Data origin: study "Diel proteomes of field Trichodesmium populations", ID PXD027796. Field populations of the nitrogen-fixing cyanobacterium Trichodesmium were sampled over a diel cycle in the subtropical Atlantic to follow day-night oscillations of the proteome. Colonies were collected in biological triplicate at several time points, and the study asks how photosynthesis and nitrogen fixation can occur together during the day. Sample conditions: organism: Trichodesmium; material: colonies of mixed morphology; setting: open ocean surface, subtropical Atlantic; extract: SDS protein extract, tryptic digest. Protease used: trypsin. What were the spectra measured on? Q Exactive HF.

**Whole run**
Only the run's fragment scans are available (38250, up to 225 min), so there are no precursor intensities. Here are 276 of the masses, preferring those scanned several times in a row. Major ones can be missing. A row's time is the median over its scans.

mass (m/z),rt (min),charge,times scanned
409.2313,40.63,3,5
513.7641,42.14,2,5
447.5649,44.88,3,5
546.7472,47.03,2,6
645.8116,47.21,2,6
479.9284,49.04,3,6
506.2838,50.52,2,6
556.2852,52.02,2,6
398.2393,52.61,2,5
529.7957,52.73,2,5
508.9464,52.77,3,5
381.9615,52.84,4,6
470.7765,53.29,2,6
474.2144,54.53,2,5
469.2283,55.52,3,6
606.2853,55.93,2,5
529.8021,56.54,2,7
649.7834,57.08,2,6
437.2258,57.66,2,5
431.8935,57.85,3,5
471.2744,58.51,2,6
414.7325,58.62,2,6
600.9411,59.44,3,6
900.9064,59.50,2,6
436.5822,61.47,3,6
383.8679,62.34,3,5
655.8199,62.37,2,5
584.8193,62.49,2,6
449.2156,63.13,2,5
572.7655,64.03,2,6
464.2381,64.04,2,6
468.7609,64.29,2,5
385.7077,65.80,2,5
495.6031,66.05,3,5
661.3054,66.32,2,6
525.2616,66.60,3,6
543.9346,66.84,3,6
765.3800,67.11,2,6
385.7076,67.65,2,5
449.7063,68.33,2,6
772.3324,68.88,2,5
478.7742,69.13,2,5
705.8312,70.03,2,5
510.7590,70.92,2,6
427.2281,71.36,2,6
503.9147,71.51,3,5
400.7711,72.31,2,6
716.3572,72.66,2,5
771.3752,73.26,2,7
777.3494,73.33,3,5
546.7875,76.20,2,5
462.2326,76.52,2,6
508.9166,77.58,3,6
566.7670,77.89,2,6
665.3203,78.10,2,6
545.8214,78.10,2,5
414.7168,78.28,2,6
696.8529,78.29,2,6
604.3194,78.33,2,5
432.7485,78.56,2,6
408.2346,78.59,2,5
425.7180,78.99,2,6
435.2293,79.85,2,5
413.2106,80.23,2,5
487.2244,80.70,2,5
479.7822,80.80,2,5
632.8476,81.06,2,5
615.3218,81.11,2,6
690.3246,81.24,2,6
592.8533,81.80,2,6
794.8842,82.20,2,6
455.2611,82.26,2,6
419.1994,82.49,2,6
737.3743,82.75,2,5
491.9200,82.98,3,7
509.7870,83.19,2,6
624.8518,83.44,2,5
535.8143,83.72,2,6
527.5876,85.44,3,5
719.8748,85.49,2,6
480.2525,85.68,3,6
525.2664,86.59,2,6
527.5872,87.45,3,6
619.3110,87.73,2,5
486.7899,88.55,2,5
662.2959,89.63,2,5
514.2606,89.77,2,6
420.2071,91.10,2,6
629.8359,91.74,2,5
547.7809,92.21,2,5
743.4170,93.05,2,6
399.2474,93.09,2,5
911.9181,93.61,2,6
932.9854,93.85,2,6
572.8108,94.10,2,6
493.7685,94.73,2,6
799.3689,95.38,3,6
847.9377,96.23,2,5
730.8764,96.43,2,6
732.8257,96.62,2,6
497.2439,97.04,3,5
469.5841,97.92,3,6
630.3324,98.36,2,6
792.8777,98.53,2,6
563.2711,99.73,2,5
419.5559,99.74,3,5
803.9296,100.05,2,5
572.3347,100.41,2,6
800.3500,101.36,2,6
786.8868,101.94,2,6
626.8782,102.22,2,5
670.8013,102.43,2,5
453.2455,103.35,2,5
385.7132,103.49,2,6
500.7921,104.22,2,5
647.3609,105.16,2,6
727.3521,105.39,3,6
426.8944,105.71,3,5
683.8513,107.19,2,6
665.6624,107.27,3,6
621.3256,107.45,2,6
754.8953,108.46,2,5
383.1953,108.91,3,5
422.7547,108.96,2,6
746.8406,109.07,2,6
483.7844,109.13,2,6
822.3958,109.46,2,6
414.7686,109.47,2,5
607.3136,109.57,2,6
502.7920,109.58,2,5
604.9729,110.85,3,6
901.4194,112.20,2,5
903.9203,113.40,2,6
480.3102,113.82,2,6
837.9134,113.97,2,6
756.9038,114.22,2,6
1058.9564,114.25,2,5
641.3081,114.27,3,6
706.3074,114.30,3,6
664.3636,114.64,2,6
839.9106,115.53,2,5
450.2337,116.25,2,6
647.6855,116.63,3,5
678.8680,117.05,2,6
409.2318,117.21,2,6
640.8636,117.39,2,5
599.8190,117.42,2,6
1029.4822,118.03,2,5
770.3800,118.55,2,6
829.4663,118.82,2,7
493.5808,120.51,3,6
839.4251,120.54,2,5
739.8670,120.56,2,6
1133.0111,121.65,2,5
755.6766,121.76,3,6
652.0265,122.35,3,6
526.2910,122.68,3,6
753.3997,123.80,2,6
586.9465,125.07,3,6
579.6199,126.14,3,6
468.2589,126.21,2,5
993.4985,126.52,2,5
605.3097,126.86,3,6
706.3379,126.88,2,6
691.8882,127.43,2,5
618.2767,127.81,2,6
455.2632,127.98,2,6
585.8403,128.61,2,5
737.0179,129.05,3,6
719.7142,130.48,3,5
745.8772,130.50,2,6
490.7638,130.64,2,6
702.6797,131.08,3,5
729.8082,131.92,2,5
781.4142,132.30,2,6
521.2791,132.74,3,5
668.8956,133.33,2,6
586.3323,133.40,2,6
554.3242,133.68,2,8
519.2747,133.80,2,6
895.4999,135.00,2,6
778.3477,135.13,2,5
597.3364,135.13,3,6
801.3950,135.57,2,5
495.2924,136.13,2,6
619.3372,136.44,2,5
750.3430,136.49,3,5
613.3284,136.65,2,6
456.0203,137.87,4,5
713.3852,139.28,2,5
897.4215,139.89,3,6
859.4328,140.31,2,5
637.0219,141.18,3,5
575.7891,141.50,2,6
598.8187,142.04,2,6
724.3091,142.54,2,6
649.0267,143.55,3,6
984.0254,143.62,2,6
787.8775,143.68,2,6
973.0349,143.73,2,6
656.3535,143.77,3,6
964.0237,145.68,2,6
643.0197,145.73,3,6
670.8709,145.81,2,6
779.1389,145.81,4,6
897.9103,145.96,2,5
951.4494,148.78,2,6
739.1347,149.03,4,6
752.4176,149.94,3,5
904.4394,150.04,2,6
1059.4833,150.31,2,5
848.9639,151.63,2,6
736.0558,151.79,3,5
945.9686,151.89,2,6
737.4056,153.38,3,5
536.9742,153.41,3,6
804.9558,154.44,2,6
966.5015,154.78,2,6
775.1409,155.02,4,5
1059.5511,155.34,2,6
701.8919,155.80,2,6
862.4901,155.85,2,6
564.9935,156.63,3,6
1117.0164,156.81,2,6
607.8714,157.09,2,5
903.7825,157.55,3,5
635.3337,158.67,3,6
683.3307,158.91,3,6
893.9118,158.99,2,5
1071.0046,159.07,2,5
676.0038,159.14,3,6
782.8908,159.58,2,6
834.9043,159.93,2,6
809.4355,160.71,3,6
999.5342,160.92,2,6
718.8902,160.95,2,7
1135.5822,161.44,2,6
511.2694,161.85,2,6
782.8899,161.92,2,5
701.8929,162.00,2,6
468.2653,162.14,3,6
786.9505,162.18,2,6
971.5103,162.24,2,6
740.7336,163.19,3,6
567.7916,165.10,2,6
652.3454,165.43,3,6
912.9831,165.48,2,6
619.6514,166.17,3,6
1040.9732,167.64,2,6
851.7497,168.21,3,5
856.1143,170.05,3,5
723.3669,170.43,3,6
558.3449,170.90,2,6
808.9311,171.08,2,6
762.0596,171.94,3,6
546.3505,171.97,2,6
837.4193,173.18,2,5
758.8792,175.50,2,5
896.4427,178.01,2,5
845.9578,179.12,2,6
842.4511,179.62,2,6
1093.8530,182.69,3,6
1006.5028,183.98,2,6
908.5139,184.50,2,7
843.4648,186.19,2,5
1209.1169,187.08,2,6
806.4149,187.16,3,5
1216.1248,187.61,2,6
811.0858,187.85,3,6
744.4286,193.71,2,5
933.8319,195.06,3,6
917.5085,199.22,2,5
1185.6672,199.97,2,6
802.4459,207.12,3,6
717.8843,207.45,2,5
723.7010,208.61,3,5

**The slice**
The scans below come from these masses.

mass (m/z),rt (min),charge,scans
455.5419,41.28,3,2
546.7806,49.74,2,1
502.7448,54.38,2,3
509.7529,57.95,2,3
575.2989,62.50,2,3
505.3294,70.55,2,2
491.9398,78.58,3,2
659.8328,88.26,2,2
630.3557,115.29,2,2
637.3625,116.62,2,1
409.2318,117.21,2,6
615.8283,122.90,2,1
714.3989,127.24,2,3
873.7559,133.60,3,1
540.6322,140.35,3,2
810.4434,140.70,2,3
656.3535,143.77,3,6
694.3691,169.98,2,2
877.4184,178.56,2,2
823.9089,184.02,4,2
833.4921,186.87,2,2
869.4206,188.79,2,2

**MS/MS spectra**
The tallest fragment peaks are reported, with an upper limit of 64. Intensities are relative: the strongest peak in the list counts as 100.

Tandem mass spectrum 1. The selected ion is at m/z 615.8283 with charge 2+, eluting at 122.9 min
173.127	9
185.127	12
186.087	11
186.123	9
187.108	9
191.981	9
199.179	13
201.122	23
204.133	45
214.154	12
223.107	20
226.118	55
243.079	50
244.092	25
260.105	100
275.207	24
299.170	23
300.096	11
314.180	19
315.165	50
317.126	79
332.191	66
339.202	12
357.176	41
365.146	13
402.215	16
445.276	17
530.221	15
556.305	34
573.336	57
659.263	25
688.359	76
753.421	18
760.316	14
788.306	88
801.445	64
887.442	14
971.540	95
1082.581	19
Peak assignments:
204.133  y2
332.191  y3
445.276  y4
573.336  y5
688.359  y6
801.445  y7
971.540  y9
260.105  b2
317.126  b3
186.123  y2-H2O
187.108  y2-NH3
314.180  y3-H2O
315.165  y3-NH3
556.305  y5-NH3
1082.581  y10-NH3
243.079  b2-NH3
300.096  b3-NH3
186.087  int(QG)
244.092  int(DQ)
299.170  int(QGL)
357.176  int(IDQ)
Best match: MQGLIDQLQGK, high

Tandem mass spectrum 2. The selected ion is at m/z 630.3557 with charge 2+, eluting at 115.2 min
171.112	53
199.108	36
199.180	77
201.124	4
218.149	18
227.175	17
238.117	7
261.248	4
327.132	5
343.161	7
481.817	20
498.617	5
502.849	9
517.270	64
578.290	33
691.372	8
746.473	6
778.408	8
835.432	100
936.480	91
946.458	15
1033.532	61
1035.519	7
Peak assignments:
218.149  y2
578.290  y5
691.372  y6
778.408  y7
835.432  y8
936.480  y9
1033.532  y10
517.270  y10(2+)
227.175  b2
201.124  y2-NH3
199.180  a2
171.112  int(PT-CO)
199.108  int(PT)
343.161  int(PTGS)
Best match: LIPTGSIC(cam)SIAK, high

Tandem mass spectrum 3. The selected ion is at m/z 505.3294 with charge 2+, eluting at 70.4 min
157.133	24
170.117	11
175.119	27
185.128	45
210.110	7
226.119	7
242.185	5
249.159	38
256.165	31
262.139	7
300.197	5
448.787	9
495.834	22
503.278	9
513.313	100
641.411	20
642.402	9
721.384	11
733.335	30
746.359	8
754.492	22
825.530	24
Peak assignments:
175.119  y1
513.313  y4
641.411  y5
754.492  y6
825.530  y7
448.787  y8(2+)
185.128  b2
256.165  b3
157.133  a2
242.185  int(LK)
Best match: LAALKPIQR, high

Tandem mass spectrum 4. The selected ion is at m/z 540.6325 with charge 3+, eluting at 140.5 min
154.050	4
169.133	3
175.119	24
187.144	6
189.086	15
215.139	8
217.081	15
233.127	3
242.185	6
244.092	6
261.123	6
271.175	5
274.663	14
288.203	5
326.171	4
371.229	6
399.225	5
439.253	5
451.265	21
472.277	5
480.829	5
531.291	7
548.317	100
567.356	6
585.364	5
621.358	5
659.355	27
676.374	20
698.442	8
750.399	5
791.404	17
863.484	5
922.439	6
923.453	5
Peak assignments:
175.119  y1
288.203  y2
451.265  y3
548.317  y4
274.663  y4(2+)
676.374  y5
791.404  y6
922.439  y7
242.185  b2
371.229  b3
585.364  b5
698.442  b6
271.175  y2-NH3
531.291  y4-NH3
659.355  y5-NH3
187.144  int(LT-CO)
215.139  int(LT)
233.127  int(PY-CO)
244.092  int(DQ)
261.123  int(PY)
472.277  int(KELT)
Best match: LKELTLMDQPYIR, high

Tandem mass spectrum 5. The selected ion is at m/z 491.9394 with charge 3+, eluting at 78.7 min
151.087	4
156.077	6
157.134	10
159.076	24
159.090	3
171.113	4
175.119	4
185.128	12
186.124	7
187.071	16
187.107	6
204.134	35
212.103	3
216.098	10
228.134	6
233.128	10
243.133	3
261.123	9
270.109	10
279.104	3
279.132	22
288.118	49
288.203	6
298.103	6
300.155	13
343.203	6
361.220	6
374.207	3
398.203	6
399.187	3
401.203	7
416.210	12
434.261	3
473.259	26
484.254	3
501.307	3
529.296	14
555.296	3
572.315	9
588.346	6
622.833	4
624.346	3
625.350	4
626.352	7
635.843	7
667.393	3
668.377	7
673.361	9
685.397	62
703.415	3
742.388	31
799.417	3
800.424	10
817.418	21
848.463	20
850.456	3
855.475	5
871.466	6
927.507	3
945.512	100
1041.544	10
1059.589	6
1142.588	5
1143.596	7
Peak assignments:
204.134  y2
572.315  y5
685.397  y6
343.203  y6(2+)
848.463  y7
945.512  y8
473.259  y8(2+)
622.833  y11(2+)
673.361  y12(2+)
416.210  b4
529.296  b5
626.352  b6
635.843  b11(2+)
186.124  y2-H2O
187.107  y2-NH3
555.296  y5-NH3
667.393  y6-H2O
668.377  y6-NH3
927.507  y8-H2O
398.203  b4-H2O
399.187  b4-NH3
159.076  int(TG)
187.071  int(GQ(deam))
233.128  int(PY-CO)
243.133  int(Q(deam)L)
261.123  int(PY)
270.109  int(PDG)
288.118  int(TGQ(deam))
300.155  int(GQ(deam)L)
374.207  int(LPY)
401.203  int(TGQ(deam)L)
742.388  int(PYLRPD)
Best match: KTGQ(deam)LPYLRPDGK, fairly high

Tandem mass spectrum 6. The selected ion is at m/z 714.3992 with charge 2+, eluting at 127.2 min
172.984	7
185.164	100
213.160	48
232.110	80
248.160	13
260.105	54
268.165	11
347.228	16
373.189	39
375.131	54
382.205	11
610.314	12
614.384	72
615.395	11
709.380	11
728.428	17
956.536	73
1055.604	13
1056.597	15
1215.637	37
Peak assignments:
248.160  y2
347.228  y3
614.384  y6
728.428  y7
956.536  y9
1055.604  y10
1215.637  y11
213.160  b2
373.189  b3
185.164  a2
232.110  int(VC(cam)-CO)
260.105  int(VC(cam))
268.165  int(PAV)
375.131  int(C(cam)VD)
382.205  int(NPAV)
Best match: LVC(cam)VDINPAVVTK, high

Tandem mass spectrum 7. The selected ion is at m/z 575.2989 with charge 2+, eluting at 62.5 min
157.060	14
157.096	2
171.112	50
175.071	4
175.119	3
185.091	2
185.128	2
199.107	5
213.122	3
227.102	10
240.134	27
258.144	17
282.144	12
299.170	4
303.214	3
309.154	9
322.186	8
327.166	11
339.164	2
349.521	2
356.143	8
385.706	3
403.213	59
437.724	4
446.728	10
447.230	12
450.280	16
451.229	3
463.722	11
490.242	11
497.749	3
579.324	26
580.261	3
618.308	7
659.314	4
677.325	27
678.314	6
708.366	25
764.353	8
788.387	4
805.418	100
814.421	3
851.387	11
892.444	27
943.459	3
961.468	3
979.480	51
Peak assignments:
303.214  y2
450.280  y3
579.324  y4
708.366  y5
805.418  y6
403.213  y6(2+)
892.444  y7
446.728  y7(2+)
979.480  y8
490.242  y8(2+)
171.112  b2
258.144  b3
788.387  y6-NH3
437.724  y7-H2O(2+)
961.468  y8-H2O
240.134  b3-H2O
327.166  b4-H2O
157.060  int(SS-H2O)
157.096  int(SP-CO)
175.071  int(SS)
185.091  int(SP)
199.107  int(PE-CO)
227.102  int(PE)
356.143  int(PEE)
659.314  int(PEEFR)
Best match: GLSSPEEFRK, high

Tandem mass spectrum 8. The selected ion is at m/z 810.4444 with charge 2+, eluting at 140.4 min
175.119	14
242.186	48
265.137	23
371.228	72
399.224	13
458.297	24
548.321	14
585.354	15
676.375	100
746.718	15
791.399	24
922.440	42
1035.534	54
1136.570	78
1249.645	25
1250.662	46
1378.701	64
The same neutral mass as scan 4, in a different charge state and at about the same time. Recurring here: scan 4's b2, b3, b5, y1, y4, y5, y6 and y7.
Peak assignments:
175.119  y1
548.321  y4
676.375  y5
791.399  y6
922.440  y7
1035.534  y8
1136.570  y9
1249.645  y10
1378.701  y11
242.186  b2
371.228  b3
585.354  b5
Best match: LKELTLMDQPYIR, high

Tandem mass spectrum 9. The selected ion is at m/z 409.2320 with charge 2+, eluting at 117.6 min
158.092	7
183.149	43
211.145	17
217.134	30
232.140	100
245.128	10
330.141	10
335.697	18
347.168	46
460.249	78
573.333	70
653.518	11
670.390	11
Peak assignments:
232.140  y2
347.168  y3
460.249  y4
573.333  y5
670.390  y6
335.697  y6(2+)
245.128  b2
158.092  y1-NH3
330.141  y3-NH3
217.134  a2
183.149  int(PL-CO)
211.145  int(PL)
Best match: FPLLN(deam)GR, high

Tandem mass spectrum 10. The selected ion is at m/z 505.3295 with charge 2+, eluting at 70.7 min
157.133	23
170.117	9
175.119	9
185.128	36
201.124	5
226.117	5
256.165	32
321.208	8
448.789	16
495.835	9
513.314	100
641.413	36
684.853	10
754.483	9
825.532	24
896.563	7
Same precursor as scan 3 and at about the same time. Recurring here: scan 3's b2, b3, y1, y4, y5, y6, y7 and y8(2+).
Peak assignments:
175.119  y1
513.314  y4
641.413  y5
321.208  y5(2+)
754.483  y6
825.532  y7
896.563  y8
448.789  y8(2+)
185.128  b2
256.165  b3
157.133  a2
Best match: LAALKPIQR, high

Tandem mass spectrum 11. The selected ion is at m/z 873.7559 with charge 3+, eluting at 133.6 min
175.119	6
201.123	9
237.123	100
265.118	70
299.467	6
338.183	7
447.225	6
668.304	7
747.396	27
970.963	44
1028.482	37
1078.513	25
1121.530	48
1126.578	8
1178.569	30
Peak assignments:
175.119  y1
338.183  y2
1126.578  y9
747.396  y12(2+)
970.963  y17(2+)
1028.482  y18(2+)
1121.530  y20(2+)
265.118  b2
447.225  b4-H2O
237.123  a2
201.123  int(IS)
Best match: TYISVDGGMSDNPRPITYQSVYR, fairly high

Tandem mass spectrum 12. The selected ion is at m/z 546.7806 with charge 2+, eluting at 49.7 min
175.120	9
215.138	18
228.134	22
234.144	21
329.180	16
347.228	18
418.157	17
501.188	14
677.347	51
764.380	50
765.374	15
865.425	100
Peak assignments:
234.144  y2
347.228  y3
677.347  y6
764.380  y7
865.425  y8
228.134  b3
329.180  b4
215.138  int(IT)
418.157  int(TSND)
Best match: GGITSNDTLSK, high

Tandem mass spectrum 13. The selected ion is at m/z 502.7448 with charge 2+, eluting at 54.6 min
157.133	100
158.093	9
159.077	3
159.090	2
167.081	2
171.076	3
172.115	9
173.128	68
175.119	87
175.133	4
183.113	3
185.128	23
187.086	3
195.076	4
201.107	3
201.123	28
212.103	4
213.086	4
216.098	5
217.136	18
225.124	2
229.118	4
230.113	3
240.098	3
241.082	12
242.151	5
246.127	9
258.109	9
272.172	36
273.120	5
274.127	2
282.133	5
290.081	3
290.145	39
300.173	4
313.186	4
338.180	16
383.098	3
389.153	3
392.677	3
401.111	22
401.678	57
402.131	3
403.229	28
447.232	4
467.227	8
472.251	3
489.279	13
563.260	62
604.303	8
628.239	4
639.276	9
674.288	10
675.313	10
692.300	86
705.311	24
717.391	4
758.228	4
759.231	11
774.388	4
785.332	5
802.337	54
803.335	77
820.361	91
Peak assignments:
175.119  y1
290.145  y2
403.229  y3
563.260  y4
282.133  y4(2+)
692.300  y5
820.361  y6
467.227  y7(2+)
185.128  b2
313.186  b3
158.093  y1-NH3
273.120  y2-NH3
674.288  y5-H2O
803.335  y6-NH3
401.678  y6-H2O(2+)
157.133  a2
201.123  int(ID-CO)
229.118  int(ID)
230.113  int(QE-CO)
240.098  int(QE-H2O)
242.151  int(LQ)
258.109  int(QE)
290.081  int(EC(cam))
Best match: ALQEC(cam)IDR, high

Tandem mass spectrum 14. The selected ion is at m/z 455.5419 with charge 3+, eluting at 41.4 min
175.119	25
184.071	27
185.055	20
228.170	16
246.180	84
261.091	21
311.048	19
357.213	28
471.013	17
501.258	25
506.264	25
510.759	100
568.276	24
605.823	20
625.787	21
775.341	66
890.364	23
Peak assignments:
246.180  y2
506.264  y4
510.759  y9(2+)
568.276  y10(2+)
625.787  y11(2+)
228.170  y2-H2O
357.213  y3-H2O
261.091  int(EM)
Best match: NDDGTRAEMEVK, fairly high

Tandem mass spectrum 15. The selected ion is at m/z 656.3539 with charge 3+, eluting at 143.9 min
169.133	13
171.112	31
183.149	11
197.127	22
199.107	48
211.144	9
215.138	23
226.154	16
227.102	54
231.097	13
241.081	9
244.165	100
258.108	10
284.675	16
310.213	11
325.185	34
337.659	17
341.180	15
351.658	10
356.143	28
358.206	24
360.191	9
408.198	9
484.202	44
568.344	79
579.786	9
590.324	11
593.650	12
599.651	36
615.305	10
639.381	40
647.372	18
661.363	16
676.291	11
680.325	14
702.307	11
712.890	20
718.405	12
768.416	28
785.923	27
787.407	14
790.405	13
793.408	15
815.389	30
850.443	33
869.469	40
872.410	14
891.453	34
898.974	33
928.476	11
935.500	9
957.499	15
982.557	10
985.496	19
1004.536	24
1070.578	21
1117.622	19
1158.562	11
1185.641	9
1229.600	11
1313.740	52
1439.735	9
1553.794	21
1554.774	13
Peak assignments:
244.165  y2
358.206  y3
568.344  y5
284.675  y5(2+)
639.381  y6
790.405  y7
891.453  y8
1004.536  y9
1117.622  y10
1313.740  y12
785.923  y14(2+)
898.974  y16(2+)
599.651  y16(3+)
171.112  b2
226.154  y2-H2O
341.180  y3-NH3
712.890  y13-NH3(2+)
169.133  int(PV-CO)
183.149  int(PL-CO)
197.127  int(PV)
199.107  int(PE-CO)
211.144  int(PL)
215.138  int(LT)
227.102  int(PE)
258.108  int(EQ)
310.213  int(PVL)
325.185  int(QPV)
356.143  int(PEE)
484.202  int(PEEQ)
680.325  int(PEEQPV)
Best match: VAPEEQPVLLTEAPLNPK + a sodium ion in place of a proton (+21.982 Da) (site open), fairly high

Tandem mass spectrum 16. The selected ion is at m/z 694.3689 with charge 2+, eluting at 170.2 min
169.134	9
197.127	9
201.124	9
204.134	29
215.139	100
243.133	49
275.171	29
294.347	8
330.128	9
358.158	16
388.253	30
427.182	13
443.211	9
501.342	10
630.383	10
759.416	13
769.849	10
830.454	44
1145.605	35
Peak assignments:
204.134  y2
275.171  y3
388.253  y4
501.342  y5
630.383  y6
759.416  y7
830.454  y8
1145.605  y11
243.133  b2
358.158  b3
427.182  b4-H2O
215.139  a2
201.124  int(SL)
330.128  int(AEE)
443.211  int(LAEE)
Best match: LEDSLAEEILAGK, high

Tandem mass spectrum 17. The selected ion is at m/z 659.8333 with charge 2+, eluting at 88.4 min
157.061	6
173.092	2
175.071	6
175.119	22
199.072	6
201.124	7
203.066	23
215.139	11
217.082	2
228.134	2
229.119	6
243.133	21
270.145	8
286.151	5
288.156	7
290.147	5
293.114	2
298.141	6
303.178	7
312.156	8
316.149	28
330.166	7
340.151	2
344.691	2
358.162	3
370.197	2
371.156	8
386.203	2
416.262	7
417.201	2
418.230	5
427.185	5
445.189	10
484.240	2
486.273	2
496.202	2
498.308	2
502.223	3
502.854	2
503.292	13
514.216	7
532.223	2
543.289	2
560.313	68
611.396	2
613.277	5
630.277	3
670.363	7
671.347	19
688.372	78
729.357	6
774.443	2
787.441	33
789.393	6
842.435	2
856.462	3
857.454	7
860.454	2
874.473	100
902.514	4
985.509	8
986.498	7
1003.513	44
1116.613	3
Peak assignments:
175.119  y1
303.178  y2
416.262  y3
503.292  y4
560.313  y5
688.372  y6
344.691  y6(2+)
787.441  y7
874.473  y8
1003.513  y9
203.066  b2
316.149  b3
445.189  b4
532.223  b5
286.151  y2-NH3
543.289  y5-NH3
670.363  y6-H2O
671.347  y6-NH3
856.462  y8-H2O
857.454  y8-NH3
985.509  y9-H2O
298.141  b3-H2O
427.185  b4-H2O
514.216  b5-H2O
613.277  b6-H2O
175.071  a2
288.156  a3
199.072  int(ES-H2O)
201.124  int(SL)
215.139  int(LE-CO)
217.082  int(ES)
228.134  int(VQ)
229.119  int(DL)
243.133  int(LE)
312.156  int(LES-H2O)
330.166  int(LES)
340.151  int(DLE-H2O)
358.162  int(DLE)
386.203  int(QGSL)
Best match: SDLESVQGSLQR, low; or SDLESVQGSIQR, low
The I/L forms fit the peaks equally well.

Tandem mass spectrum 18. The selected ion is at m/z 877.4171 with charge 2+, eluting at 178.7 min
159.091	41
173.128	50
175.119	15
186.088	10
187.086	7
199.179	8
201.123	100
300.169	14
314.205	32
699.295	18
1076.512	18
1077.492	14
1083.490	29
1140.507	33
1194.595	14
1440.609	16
Peak assignments:
699.295  y5
1083.490  y9
1140.507  y10
1440.609  y12
201.123  b2
314.205  b3
173.128  a2
300.169  int(IW)
159.091  imm(W)
Best match: TVIWNGPMGVFEM(ox)EK, fairly high

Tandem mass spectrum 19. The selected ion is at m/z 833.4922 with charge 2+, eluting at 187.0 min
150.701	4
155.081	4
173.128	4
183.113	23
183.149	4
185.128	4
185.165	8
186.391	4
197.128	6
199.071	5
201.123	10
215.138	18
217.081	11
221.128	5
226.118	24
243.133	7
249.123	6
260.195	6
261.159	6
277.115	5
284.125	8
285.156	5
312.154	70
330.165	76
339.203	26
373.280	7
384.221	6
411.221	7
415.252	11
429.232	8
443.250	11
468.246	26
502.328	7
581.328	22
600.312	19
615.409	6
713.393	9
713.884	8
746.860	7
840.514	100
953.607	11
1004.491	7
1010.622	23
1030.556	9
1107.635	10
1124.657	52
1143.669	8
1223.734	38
Peak assignments:
260.195  y2
373.280  y3
502.328  y4
615.409  y5
840.514  y7
953.607  y8
1010.622  y9
1124.657  y10
1223.734  y11
201.123  b2
330.165  b3
443.250  b4
713.393  b7
1107.635  y10-NH3
183.113  b2-H2O
312.154  b3-H2O
173.128  a2
415.252  a4
199.071  int(SE-H2O)
215.138  int(EI-CO)
217.081  int(SE)
226.118  int(PQ)
243.133  int(EI)
285.156  int(NGL)
339.203  int(LPQ)
384.221  int(IVNG)
429.232  int(SEIV)
468.246  int(PQLE)
581.328  int(PQLEL)
Best match: ISEIVNGLPQLELLK, high

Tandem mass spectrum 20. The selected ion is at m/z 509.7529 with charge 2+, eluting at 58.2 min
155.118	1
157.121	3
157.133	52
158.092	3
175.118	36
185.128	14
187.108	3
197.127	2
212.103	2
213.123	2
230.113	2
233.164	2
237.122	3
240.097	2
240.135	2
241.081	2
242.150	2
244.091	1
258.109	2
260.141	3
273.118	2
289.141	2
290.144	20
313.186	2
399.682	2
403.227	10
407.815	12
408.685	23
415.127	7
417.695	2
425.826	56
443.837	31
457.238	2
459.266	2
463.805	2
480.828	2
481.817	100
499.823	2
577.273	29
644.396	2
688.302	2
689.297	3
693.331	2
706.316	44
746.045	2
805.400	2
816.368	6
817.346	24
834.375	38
Compared with scan 13, the neutral mass is about 14.02 Da heavier. The peaks in common include scan 13's b2, b3, y1, y2 and y3. Shifted by that mass, divided by the ion's charge: scan 13's y4 to 577.273, y4(2+) to 289.141, y5 to 706.316, y6 to 834.375.
Peak assignments:
175.118  y1
290.144  y2
403.227  y3
577.273  y4
289.141  y4(2+)
706.316  y5
834.375  y6
417.695  y6(2+)
185.128  b2
313.186  b3
158.092  y1-NH3
273.118  y2-NH3
688.302  y5-H2O
689.297  y5-NH3
816.368  y6-H2O
817.346  y6-NH3
408.685  y6-H2O(2+)
157.133  a2
230.113  int(QE-CO)
240.097  int(QE-H2O)
242.150  int(LQ)
258.109  int(QE)
Best match: ALQEC(pam)IDR, fairly high

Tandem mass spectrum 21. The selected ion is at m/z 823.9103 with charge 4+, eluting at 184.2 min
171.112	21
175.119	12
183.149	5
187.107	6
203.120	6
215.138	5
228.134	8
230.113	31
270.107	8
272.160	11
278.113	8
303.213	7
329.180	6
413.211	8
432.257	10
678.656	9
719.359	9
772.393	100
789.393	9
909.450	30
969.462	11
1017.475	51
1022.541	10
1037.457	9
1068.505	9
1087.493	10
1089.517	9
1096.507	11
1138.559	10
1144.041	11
Peak assignments:
175.119  y1
303.213  y2
432.257  y3
772.393  y6
909.450  y7
1022.541  y8
1017.475  y18(2+)
678.656  y18(3+)
1096.507  y20(2+)
171.112  b2
272.160  b3
1087.493  y20-H2O(2+)
1144.041  y21-H2O(2+)
215.138  int(LT)
228.134  int(QV)
230.113  int(TQ)
270.107  int(PGD)
329.180  int(TQV)
Best match: GLTQVMSAVTLGTPGDAQELADDLHPQDEKR, fairly high

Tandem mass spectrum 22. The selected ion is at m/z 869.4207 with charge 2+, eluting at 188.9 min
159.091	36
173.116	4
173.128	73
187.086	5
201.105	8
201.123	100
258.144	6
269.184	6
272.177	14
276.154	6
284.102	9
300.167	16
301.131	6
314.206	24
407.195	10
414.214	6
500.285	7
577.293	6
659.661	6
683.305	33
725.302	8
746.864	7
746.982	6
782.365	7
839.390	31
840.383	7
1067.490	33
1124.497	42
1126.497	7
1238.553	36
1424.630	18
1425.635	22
Relative to scan 18, the neutral mass is about 15.99 Da lighter. The peaks in common include that scan's b2 and b3. Shifted by that mass: scan 18's y5 to 683.305, y9 to 1067.490, y10 to 1124.497, y12 to 1424.630.
Peak assignments:
276.154  y2
407.195  y3
683.305  y5
839.390  y7
1067.490  y9
1124.497  y10
1238.553  y11
1424.630  y12
201.123  b2
314.206  b3
500.285  b4
258.144  y2-H2O
173.128  a2
272.177  int(IW-CO)
300.167  int(IW)
301.131  int(WN)
414.214  int(IWN)
159.091  imm(W)
1425.635  y12 13C
Best match: TVIWNGPMGVFEMEK, high

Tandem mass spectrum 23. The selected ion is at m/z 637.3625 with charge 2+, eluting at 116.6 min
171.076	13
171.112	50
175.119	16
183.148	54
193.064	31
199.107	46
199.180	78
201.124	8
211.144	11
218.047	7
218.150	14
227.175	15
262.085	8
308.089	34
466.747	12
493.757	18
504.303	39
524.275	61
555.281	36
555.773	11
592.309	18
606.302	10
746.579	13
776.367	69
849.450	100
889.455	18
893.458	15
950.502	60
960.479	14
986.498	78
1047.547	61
Peak assignments:
218.150  y2
592.309  y5
849.450  y8
950.502  y9
1047.547  y10
524.275  y10(2+)
227.175  b2
201.124  y2-NH3
466.747  y9-H2O(2+)
199.180  a2
171.112  int(PT-CO)
183.148  int(IP-CO)
199.107  int(PT)
211.144  int(IP)
262.085  int(C(pam)S)
Best match: LIPTGSIC(pam)SIAK, low

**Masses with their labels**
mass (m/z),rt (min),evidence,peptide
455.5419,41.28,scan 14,NDDGTRAEMEVK
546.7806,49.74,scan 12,GGITSNDTLSK
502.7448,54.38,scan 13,ALQEC(cam)IDR
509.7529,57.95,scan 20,ALQEC(pam)IDR
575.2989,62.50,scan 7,GLSSPEEFRK
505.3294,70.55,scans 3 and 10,LAALKPIQR
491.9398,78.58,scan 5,KTGQ(deam)LPYLRPDGK
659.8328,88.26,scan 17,SDLESVQGSLQR (I or L uncertain)
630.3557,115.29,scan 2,LIPTGSIC(cam)SIAK
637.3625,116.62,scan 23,LIPTGSIC(pam)SIAK (only a guess)
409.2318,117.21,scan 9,FPLLN(deam)GR
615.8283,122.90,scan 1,MQGLIDQLQGK
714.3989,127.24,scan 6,LVC(cam)VDINPAVVTK
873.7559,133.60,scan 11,TYISVDGGMSDNPRPITYQSVYR
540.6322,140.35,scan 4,LKELTLMDQPYIR
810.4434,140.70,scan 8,LKELTLMDQPYIR
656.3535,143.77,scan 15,"VAPEEQPVLLTEAPLNPK plus a sodium ion in place of a proton (+21.982 Da), site not determined"
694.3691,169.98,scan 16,LEDSLAEEILAGK
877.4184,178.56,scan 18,TVIWNGPMGVFEM(ox)EK
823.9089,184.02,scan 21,GLTQVMSAVTLGTPGDAQELADDLHPQDEKR
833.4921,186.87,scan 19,ISEIVNGLPQLELLK
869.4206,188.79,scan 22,TVIWNGPMGVFEMEK